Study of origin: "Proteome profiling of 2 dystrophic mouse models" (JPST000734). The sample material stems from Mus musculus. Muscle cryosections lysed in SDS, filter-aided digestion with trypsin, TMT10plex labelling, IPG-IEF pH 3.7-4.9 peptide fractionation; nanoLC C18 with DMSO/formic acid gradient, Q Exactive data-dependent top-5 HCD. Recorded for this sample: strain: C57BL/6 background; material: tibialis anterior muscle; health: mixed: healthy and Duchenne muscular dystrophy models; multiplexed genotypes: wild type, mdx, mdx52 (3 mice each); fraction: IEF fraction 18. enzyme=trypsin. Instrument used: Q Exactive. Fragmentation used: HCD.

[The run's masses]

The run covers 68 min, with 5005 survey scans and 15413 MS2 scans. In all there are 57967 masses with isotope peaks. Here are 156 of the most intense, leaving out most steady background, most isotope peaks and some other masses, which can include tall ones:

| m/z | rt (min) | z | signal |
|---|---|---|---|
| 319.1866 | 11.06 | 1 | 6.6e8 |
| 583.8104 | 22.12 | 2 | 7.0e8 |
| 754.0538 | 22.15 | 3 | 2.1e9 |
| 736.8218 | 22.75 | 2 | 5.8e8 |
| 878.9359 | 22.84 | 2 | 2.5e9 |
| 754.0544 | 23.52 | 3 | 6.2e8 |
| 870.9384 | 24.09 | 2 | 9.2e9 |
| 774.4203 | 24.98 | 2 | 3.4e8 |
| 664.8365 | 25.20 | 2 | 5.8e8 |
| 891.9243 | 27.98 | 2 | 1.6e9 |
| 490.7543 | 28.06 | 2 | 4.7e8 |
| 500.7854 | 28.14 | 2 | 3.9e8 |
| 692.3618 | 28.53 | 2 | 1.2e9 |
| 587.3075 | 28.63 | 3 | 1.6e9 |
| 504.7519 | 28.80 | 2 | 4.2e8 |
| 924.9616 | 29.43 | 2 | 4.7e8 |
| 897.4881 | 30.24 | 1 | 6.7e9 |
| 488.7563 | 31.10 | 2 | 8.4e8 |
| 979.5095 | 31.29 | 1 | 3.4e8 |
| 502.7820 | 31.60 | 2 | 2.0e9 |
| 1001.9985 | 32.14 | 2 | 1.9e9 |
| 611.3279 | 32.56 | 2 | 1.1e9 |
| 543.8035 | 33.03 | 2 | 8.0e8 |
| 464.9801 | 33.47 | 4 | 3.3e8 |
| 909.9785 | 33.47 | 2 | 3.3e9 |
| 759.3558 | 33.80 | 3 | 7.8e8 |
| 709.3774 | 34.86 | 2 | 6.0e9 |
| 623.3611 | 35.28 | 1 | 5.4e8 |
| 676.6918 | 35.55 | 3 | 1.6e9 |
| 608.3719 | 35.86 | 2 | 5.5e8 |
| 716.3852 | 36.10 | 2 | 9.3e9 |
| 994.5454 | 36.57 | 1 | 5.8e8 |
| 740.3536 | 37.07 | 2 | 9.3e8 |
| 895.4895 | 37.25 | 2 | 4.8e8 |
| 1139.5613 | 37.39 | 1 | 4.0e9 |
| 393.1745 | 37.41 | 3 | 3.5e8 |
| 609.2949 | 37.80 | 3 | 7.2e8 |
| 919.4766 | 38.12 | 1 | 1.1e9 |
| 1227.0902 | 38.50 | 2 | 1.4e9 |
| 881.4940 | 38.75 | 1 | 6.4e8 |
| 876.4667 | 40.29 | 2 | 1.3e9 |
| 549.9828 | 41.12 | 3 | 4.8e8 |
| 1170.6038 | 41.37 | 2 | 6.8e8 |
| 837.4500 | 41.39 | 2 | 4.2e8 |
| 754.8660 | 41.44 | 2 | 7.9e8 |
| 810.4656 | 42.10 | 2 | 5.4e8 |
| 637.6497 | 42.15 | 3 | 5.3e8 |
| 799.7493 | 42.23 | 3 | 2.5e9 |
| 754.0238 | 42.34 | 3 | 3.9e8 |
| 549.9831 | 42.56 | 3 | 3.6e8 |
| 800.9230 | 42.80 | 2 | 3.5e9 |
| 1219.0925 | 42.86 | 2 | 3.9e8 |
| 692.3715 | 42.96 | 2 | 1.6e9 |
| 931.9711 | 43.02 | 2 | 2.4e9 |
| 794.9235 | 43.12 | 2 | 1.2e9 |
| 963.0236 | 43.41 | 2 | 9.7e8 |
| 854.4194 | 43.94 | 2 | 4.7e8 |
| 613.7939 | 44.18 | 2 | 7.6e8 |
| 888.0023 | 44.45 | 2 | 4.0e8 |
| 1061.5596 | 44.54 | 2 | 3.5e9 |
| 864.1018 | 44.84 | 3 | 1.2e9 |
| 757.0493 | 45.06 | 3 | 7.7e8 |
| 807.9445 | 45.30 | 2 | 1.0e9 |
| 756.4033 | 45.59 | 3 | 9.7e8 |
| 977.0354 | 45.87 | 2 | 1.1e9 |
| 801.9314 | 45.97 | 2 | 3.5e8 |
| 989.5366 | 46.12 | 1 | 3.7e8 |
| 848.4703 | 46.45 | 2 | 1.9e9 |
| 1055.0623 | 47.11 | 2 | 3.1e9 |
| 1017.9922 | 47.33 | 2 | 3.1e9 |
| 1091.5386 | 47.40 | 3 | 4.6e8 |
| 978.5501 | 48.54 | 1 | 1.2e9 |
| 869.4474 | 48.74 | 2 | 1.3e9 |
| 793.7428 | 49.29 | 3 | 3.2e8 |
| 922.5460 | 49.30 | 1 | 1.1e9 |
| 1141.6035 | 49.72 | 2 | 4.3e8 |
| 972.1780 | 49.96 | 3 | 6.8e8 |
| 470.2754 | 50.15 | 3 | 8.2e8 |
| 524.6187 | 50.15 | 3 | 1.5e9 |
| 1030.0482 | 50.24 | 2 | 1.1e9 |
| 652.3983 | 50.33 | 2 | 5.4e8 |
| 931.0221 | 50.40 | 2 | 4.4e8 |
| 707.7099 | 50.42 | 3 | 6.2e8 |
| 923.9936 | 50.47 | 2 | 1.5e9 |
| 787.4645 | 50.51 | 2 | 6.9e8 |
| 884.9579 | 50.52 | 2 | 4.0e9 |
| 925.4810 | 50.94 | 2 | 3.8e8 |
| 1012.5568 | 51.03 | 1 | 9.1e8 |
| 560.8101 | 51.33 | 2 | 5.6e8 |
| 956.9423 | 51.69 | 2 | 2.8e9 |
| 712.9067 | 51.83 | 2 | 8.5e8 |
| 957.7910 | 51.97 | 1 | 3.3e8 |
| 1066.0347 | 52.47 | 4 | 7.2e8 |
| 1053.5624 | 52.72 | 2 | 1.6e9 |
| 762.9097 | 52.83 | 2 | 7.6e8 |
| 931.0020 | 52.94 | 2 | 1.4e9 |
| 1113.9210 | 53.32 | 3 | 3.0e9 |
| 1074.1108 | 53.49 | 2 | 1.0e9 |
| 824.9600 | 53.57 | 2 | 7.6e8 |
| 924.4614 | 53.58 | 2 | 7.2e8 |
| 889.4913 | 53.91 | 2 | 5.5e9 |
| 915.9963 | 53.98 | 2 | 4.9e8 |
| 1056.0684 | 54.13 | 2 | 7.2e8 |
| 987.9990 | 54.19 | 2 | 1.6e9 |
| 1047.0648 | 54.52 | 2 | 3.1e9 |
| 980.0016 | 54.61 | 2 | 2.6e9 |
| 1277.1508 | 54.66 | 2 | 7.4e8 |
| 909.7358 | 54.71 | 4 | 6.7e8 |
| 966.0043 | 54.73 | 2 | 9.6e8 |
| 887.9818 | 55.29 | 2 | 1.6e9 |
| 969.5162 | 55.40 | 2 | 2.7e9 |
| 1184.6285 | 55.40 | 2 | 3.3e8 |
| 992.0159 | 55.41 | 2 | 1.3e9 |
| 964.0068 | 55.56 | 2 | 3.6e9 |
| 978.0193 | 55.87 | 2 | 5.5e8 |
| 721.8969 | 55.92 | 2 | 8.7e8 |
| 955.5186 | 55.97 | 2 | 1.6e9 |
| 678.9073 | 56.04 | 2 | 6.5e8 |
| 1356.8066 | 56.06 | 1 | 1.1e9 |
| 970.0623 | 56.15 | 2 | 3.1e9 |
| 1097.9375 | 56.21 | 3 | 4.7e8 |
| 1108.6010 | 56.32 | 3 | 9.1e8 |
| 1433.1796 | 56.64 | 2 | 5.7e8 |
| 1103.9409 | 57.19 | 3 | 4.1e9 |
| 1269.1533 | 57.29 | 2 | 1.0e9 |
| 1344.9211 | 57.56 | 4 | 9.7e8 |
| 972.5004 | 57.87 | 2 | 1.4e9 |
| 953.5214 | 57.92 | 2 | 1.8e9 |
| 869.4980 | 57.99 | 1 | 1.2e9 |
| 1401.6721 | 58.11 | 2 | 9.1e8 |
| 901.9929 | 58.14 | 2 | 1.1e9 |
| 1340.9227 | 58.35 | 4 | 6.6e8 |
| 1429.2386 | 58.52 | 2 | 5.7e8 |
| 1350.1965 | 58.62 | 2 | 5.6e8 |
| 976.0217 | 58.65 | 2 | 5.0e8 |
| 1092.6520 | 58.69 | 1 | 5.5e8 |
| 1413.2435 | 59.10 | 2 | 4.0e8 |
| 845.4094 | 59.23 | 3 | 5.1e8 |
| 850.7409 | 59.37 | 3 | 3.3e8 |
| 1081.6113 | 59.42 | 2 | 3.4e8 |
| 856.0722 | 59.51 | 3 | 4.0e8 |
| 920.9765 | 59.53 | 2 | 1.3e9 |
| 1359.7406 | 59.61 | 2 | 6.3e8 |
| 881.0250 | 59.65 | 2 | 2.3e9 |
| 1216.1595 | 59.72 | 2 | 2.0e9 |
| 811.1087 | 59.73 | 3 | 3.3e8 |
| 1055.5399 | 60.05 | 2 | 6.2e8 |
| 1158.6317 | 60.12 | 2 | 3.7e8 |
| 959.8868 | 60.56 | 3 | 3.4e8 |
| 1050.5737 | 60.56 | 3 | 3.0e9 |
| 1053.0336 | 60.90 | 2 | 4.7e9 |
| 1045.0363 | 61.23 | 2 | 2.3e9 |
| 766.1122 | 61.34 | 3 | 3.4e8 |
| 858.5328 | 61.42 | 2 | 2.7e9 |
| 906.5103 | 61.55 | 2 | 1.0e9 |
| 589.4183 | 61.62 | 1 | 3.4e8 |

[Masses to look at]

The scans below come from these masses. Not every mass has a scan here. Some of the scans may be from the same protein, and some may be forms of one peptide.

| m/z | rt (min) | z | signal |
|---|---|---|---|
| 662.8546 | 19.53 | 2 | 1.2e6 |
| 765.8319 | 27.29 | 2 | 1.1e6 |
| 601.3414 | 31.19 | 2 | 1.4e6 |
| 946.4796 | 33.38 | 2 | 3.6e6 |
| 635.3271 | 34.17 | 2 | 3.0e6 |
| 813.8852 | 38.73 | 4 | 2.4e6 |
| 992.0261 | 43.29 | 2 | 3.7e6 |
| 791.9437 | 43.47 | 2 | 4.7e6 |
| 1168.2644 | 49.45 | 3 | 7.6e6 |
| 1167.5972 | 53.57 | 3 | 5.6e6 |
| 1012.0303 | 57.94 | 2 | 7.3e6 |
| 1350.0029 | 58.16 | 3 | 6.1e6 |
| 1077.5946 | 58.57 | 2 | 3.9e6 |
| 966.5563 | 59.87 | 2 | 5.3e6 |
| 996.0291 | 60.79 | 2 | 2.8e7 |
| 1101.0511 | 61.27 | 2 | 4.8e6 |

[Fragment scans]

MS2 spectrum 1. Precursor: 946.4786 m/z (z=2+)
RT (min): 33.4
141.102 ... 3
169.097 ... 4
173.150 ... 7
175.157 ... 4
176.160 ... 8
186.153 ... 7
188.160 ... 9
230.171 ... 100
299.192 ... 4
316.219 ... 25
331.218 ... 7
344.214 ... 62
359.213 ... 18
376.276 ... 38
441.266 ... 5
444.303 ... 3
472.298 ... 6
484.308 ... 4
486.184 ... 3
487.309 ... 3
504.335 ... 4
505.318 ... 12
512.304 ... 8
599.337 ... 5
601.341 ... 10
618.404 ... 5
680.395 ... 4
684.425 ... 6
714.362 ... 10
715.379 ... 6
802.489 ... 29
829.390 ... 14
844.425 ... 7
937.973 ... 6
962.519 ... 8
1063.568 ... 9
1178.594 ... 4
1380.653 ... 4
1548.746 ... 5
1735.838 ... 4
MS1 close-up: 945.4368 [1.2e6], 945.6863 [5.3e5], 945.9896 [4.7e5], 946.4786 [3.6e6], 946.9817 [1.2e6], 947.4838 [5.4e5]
Assigned peaks:
376.276: y1
505.318: y2
618.404: y3
802.489: y5
962.519: y6
1063.568: y7
1178.594: y8
1380.653: y10
1548.746: y12
344.214: b1
441.266: b2
512.304: b3
599.337: b4
714.362: b5
829.390: b6
487.309: y2-H2O
316.219: a1
484.308: a3
937.973: precursor-NH3++
141.102: int PA-CO
169.097: int PA
486.184: int PASN[Deamidated]D
230.171: whole tag
Leading candidate: [TMT6plex]-NPASN[Deamidated]DTC[Carbamidomethyl]PSLEK[TMT6plex]
Confidence: almost certain

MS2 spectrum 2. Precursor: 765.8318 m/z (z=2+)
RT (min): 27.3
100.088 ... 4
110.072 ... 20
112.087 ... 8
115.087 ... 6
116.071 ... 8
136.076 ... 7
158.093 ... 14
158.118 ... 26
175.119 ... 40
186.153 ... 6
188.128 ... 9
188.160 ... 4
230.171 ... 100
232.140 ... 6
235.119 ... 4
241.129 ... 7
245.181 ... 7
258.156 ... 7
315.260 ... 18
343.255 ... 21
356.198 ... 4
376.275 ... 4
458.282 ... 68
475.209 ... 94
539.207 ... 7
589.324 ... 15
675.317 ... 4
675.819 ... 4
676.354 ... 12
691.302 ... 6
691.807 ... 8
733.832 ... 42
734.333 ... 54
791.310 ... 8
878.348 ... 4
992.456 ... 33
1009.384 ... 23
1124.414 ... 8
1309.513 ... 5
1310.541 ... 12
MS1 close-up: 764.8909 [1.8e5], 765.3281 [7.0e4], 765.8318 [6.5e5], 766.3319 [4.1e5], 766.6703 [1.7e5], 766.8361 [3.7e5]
Assigned peaks:
175.119: y1
539.207: y4
343.255: b1
458.282: b2
589.324: b3
676.354: b4
992.456: b7
158.093: y1-NH3
258.156: y2-CH4SO
475.209: y4-CH4SO
791.310: y7-CH4SO
878.348: y8-CH4SO
1009.384: y9-CH4SO
1124.414: y10-CH4SO
315.260: a1
733.832: precursor-CH4SO++
112.087: Imm-R-NH3
230.171: whole tag
734.333: precursor-CH4SO++ 13C
Leading candidate: [TMT6plex]-IDMSSNN[Deamidated]GC[Carbamidomethyl]M[Oxidation]R
Confidence: highly likely

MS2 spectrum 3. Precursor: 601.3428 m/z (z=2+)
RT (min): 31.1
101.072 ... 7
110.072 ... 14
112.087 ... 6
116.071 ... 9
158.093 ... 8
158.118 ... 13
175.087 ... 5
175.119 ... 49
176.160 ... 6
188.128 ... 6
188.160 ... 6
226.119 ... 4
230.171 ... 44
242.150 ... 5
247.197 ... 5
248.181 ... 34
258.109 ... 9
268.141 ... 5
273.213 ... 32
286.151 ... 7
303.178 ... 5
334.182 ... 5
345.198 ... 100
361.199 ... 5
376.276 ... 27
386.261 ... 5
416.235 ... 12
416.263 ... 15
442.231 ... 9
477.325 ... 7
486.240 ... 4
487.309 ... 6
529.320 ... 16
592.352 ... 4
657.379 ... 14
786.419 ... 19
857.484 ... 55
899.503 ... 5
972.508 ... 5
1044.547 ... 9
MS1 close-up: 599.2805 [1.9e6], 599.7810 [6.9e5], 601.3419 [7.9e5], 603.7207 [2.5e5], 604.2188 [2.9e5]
Assigned peaks:
175.119: y1
303.178: y2
416.263: y3
857.484: y7
345.198: b1
416.235: b2
529.320: b3
657.379: b4
786.419: b5
899.503: b6
158.093: y1-NH3
286.151: y2-NH3
242.150: int IQ
258.109: int QE
442.231: int AIQE
101.072: Imm-Q
112.087: Imm-R-NH3
230.171: whole tag
Leading candidate: [TMT6plex]-N[Deamidated]AIQEIQR
Confidence: almost certain

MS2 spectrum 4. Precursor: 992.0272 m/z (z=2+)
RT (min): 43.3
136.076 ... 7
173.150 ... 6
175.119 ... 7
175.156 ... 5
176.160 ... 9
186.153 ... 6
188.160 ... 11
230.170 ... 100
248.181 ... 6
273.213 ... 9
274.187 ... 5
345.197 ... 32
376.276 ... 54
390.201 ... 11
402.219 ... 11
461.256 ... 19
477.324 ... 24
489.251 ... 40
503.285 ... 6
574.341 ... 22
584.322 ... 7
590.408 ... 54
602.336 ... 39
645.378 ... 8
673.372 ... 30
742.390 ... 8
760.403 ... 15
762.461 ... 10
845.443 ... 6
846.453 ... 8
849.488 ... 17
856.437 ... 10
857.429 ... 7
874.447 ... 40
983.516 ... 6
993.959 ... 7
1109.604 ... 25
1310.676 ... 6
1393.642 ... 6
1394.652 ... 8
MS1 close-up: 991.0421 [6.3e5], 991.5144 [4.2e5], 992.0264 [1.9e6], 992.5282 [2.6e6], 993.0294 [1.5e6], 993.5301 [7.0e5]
Assigned peaks:
376.276: y1
477.324: y2
590.408: y3
762.461: y5
849.488: y6
1109.604: y8
1310.676: y10
345.197: b1
402.219: b2
489.251: b3
602.336: b4
673.372: b5
760.403: b6
874.447: b7
1393.642: b12
584.322: b4-H2O
742.390: b6-H2O
856.437: b7-H2O
857.429: b7-NH3
461.256: a3
574.341: a4
645.378: a5
846.453: a7
983.516: precursor-NH3++
136.076: Imm-Y
230.170: whole tag
1394.652: b12 13C
Leading candidate: [TMT6plex]-DGSLASNPYSGDLTK[TMT6plex]
Confidence: almost certain

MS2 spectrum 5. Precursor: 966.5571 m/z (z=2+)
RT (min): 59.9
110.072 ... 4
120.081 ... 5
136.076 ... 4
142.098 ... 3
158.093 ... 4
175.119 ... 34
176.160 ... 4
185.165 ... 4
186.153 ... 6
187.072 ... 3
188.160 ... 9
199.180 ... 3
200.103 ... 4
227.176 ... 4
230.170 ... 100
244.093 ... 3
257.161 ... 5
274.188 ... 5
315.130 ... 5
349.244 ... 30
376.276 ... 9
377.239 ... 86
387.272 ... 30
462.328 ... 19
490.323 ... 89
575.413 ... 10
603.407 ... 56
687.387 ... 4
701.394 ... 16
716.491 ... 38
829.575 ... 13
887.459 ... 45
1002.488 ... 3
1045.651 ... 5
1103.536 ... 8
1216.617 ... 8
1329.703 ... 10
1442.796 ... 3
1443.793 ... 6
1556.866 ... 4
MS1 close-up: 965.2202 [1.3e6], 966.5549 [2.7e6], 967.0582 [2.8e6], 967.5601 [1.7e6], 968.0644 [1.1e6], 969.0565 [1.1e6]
Assigned peaks:
175.119: y1
274.188: y2
387.272: y3
701.394: y6
887.459: y8
1002.488: y9
1103.536: y10
1216.617: y11
1329.703: y12
1442.796: y13
377.239: b1
490.323: b2
603.407: b3
716.491: b4
829.575: b5
1045.651: b7
158.093: y1-NH3
257.161: y2-NH3
349.244: a1
462.328: a2
575.413: a3
187.072: int GE
199.180: int LI-CO
200.103: int AQ
227.176: int LI
244.093: int QD
315.130: int AQD
120.081: Imm-F
230.170: whole tag
Leading candidate: [TMT6plex]-FLILITDGEAQDIVR
Confidence: almost certain

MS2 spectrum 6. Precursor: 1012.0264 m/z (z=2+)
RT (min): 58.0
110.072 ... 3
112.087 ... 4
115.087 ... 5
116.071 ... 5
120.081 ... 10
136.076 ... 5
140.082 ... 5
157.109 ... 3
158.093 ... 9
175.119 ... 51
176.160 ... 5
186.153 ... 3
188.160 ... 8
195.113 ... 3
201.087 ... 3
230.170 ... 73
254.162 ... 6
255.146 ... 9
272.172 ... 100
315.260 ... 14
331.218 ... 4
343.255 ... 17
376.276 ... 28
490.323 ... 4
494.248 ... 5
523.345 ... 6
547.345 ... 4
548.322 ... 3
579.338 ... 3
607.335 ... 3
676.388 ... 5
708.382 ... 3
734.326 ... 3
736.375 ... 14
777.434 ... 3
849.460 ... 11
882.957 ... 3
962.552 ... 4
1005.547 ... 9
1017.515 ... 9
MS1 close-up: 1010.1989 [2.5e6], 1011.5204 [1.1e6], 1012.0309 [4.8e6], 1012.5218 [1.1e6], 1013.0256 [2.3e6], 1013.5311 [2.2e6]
Assigned peaks:
175.119: y1
272.172: y2
331.218: b1
494.248: b2
607.335: b3
736.375: b4
849.460: b5
962.552: b6
157.109: y1-H2O
158.093: y1-NH3
254.162: y2-H2O
255.146: y2-NH3
579.338: a3
708.382: a4
112.087: Imm-R-NH3
120.081: Imm-F
230.170: whole tag
Leading candidate: [TMT6plex]-TM[Dioxidation]LELINQLDGFDPR
Confidence: highly likely

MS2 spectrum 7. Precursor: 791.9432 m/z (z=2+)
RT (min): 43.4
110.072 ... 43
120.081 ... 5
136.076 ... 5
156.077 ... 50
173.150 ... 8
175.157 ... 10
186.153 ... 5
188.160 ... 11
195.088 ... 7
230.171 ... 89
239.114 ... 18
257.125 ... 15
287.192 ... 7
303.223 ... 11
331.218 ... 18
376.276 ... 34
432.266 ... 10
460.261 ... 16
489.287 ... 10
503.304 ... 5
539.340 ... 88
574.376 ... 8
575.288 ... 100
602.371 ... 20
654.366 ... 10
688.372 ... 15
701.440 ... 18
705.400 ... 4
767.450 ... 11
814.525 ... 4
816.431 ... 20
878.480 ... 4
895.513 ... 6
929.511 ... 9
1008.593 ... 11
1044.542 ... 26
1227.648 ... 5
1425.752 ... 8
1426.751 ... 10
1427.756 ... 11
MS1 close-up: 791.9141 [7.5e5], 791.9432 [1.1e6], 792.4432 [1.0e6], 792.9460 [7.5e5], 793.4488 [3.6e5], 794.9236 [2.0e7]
Assigned peaks:
376.276: y1
539.340: y2
654.366: y3
767.450: y4
895.513: y5
1008.593: y6
331.218: b1
460.261: b2
575.288: b3
688.372: b4
816.431: b5
929.511: b6
1044.542: b7
878.480: y5-NH3
303.223: a1
432.266: a2
136.076: Imm-Y
230.171: whole tag
Leading candidate: [TMT6plex]-TEDIQLDYK[TMT6plex]
Confidence: almost certain

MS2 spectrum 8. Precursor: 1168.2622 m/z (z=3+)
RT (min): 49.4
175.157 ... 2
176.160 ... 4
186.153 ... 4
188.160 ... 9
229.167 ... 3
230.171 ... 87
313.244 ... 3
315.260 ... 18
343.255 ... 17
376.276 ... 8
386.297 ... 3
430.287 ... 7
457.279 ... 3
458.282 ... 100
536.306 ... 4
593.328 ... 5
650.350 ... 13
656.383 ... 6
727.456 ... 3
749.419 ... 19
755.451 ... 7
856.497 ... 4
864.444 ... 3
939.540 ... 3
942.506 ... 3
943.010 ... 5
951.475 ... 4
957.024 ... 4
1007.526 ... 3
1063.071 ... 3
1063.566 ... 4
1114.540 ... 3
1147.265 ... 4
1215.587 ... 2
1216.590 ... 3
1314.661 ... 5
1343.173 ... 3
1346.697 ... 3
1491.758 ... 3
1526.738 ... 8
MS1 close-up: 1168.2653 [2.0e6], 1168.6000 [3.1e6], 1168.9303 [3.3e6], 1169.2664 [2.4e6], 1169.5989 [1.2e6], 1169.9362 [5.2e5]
Assigned peaks:
376.276: y1
536.306: y2
593.328: y3
650.350: y4
749.419: y5
864.444: y6
951.475: y7
1114.540: y8
1215.587: y9
1314.661: y10
1526.738: y12
942.506: y13++
343.255: b1
458.282: b2
656.383: b4
755.451: b5
856.497: b6
939.540: b7-CH4SO
315.260: a1
430.287: a2
727.456: a5
230.171: whole tag
943.010: y13++ 13C
Leading candidate: [TMT6plex]-IDPTVTM[Oxidation]MQVEEK[TMT6plex]PDVTYSDVGGC[Carbamidomethyl]K[TMT6plex]
Confidence: about even
Runners-up: [TMT6plex]-IDPTVTMM[Oxidation]QVEEK[TMT6plex]PDVTYSDVGGC[Carbamidomethyl]K[TMT6plex] [about even]

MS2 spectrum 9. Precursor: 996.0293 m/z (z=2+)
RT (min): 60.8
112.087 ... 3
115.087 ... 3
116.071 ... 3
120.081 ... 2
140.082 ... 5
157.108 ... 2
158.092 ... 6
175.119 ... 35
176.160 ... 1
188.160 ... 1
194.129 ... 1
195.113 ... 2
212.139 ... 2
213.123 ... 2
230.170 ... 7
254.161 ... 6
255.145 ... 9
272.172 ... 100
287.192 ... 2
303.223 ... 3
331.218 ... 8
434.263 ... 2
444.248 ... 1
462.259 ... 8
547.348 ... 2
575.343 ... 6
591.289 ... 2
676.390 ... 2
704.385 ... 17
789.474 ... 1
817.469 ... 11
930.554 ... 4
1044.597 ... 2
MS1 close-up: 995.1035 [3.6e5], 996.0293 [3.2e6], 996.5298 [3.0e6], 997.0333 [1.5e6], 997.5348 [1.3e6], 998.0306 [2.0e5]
Relative to scan 6, the neutral mass is about 31.99 Da lighter. The peaks in common include that scan's b1, y1 and y2. Shifted by that mass: that scan's b2 to 462.259, b3 to 575.343, b4 to 704.385, b5 to 817.469, b6 to 930.554.
Assigned peaks:
175.119: y1
272.172: y2
591.289: y5
331.218: b1
462.259: b2
575.343: b3
704.385: b4
817.469: b5
930.554: b6
1044.597: b7
157.108: y1-H2O
158.092: y1-NH3
254.161: y2-H2O
255.145: y2-NH3
444.248: b2-H2O
303.223: a1
434.263: a2
547.348: a3
676.390: a4
789.474: a5
112.087: Imm-R-NH3
120.081: Imm-F
230.170: whole tag
Leading candidate: [TMT6plex]-TMLELINQLDGFDPR
Confidence: almost certain

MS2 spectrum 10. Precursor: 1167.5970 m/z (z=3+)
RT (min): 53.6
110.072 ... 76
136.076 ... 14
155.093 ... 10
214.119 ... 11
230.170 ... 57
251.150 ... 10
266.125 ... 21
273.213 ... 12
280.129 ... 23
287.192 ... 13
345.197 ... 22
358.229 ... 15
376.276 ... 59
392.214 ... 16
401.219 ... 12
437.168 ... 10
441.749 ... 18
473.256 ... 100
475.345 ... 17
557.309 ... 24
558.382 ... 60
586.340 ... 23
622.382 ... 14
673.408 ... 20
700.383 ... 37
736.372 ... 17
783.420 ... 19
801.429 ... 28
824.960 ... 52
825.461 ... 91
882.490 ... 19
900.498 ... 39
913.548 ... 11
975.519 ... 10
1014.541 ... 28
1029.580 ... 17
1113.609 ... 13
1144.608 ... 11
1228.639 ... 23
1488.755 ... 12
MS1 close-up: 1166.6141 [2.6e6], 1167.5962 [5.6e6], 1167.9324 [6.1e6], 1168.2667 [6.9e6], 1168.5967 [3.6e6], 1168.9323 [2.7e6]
Assigned peaks:
376.276: y1
475.345: y2
622.382: y3
287.192: b1
358.229: b2
473.256: b3
586.340: b4
700.383: b5
801.429: b6
900.498: b7
1014.541: b8
1113.609: b9
1228.639: b10
558.382: y3-CH4SO
673.408: y4-CH4SO
1029.580: y7-CH4SO
1144.608: y8-CH4SO
1488.755: y11-CH4SO
783.420: b6-H2O
882.490: b7-H2O
214.119: int VN
251.150: int LH
266.125: int HQ
110.072: Imm-H
230.170: whole tag
Leading candidate: [TMT6plex]-GADINTVNVDGLTALHQAC[Carbamidomethyl]IDENLDM[Oxidation]VK[TMT6plex]
Confidence: highly likely

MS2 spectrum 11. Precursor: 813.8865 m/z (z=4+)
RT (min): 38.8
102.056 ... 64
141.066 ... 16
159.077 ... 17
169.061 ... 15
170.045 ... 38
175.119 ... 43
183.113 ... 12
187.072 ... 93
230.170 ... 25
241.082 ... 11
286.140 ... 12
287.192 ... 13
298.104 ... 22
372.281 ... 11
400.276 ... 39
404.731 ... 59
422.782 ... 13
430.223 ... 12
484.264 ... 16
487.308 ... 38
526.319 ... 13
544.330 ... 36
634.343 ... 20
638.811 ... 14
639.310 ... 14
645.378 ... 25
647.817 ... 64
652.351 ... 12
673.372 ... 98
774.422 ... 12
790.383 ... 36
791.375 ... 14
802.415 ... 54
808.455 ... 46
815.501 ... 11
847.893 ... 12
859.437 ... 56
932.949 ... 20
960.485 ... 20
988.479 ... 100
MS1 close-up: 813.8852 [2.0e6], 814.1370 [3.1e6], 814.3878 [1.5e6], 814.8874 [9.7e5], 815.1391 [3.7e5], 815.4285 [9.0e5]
Assigned peaks:
175.119: y1
808.455: y7
404.731: y7++
647.817: y12++
790.383: y15++
847.893: y16++
932.949: y18++
287.192: b1
400.276: b2
487.308: b3
544.330: b4
673.372: b5
802.415: b6
859.437: b7
988.479: b8
484.264: y4-NH3
638.811: y12-H2O++
639.310: y12-NH3++
526.319: b4-H2O
372.281: a2
645.378: a5
774.422: a6
960.485: a8
159.077: int GE-CO
169.061: int GE-H2O
187.072: int GE
286.140: int GEV
102.056: Imm-E
230.170: whole tag
Leading candidate: [TMT6plex]-GLSGEEGEVGEDGLDGLDGEQGDHGIP[Oxidation]GRR
Confidence: about even

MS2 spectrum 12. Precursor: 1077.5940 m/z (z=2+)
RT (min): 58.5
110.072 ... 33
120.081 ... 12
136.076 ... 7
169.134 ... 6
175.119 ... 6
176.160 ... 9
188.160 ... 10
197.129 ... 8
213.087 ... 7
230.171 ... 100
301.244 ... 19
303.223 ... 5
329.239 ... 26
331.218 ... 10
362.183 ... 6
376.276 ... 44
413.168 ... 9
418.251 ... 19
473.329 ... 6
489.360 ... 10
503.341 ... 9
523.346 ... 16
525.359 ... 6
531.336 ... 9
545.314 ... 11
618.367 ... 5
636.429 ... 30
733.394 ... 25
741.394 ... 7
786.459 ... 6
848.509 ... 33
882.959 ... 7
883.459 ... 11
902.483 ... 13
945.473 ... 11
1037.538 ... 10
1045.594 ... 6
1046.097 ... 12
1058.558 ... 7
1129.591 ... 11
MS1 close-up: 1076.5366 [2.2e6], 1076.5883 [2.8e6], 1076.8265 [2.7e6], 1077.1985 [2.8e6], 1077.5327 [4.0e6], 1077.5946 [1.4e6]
Assigned peaks:
376.276: y1
489.360: y2
636.429: y3
848.509: y5
331.218: b1
418.251: b2
531.336: b3
618.367: b4
733.394: b5
945.473: b7-CH4SO
1058.558: b8-CH4SO
1129.591: b9-CH4SO
303.223: a1
503.341: a3
1045.594: precursor-CH4SO++
120.081: Imm-F
230.171: whole tag
1046.097: precursor-CH4SO++ 13C
Leading candidate: [TMT6plex]-TSISDM[Oxidation]ELALPDFLK[TMT6plex]
Confidence: almost certain

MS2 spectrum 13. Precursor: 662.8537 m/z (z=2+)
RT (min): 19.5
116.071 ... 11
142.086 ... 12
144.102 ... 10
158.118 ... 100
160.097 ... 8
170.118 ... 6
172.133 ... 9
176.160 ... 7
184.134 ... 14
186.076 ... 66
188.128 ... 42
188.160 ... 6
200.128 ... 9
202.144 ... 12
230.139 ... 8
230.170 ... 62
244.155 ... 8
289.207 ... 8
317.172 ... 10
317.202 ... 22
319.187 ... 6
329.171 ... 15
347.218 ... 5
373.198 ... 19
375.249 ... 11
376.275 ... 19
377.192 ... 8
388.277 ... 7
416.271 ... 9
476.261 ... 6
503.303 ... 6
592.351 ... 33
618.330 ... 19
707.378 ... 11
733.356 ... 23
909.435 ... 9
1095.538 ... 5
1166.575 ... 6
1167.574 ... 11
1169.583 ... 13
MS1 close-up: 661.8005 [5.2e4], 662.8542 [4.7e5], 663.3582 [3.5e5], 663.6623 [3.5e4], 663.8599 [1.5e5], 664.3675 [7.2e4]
Assigned peaks:
376.275: y1
592.351: y3
707.378: y4
909.435: y6
317.202: b1
416.271: b2
503.303: b3
618.330: b4
733.356: b5
289.207: a1
388.277: a2
230.170: whole tag
Leading candidate: [TMT6plex]-SVSDDSEK[TMT6plex]
Confidence: almost certain

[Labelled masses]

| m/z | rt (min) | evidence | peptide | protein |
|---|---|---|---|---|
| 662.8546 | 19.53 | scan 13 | [TMT6plex]-SVSDDSEK[TMT6plex] | Cul3 |
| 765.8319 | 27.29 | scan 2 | [TMT6plex]-IDMSSNN[Deamidated]GC[Carbamidomethyl]M[Oxidation]R | Eprs1 |
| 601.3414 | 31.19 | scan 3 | [TMT6plex]-N[Deamidated]AIQEIQR | Cul3 |
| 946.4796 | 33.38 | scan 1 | [TMT6plex]-NPASN[Deamidated]DTC[Carbamidomethyl]PSLEK[TMT6plex] | Jph1 |
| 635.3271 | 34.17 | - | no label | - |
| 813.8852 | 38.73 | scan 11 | [TMT6plex]-GLSGEEGEVGEDGLDGLDGEQGDHGIP[Oxidation]GRR (only a guess) | Col6a6, if the peptide is right |
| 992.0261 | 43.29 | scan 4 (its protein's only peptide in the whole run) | [TMT6plex]-DGSLASNPYSGDLTK[TMT6plex] | Ubap2l (rests on one peptide) |
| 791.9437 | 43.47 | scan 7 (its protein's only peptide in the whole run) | [TMT6plex]-TEDIQLDYK[TMT6plex] | Mxra8 (rests on one peptide) |
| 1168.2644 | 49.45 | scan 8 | [TMT6plex]-IDPTVTM[Oxidation]MQVEEK[TMT6plex]PDVTYSDVGGC[Carbamidomethyl]K[TMT6plex] (site uncertain) | Psmc2 |
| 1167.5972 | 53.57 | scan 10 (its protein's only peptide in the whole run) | [TMT6plex]-GADINTVNVDGLTALHQAC[Carbamidomethyl]IDENLDM[Oxidation]VK[TMT6plex] | Ppp1r12b (rests on one peptide) |
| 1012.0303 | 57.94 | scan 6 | [TMT6plex]-TM[Dioxidation]LELINQLDGFDPR | Psmc2 |
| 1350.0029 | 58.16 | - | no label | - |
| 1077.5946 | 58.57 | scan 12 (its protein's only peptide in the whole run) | [TMT6plex]-TSISDM[Oxidation]ELALPDFLK[TMT6plex] | Crtap (rests on one peptide) |
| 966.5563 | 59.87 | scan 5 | [TMT6plex]-FLILITDGEAQDIVR | Col6a6 |
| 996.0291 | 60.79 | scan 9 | [TMT6plex]-TMLELINQLDGFDPR | Psmc2 |
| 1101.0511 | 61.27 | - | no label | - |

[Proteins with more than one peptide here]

- Scans 3 and 13: 2 peptides of Cullin-3 (Cul3, Q9JLV5). These scans cover residues 39-46 and 445-452 of its 768 residues.
- Scans 6, 8 and 9: 2 peptides of 26S proteasome regulatory subunit 7 (Psmc2, P46471). These scans cover residues 157-181 and 298-312 of its 433 residues.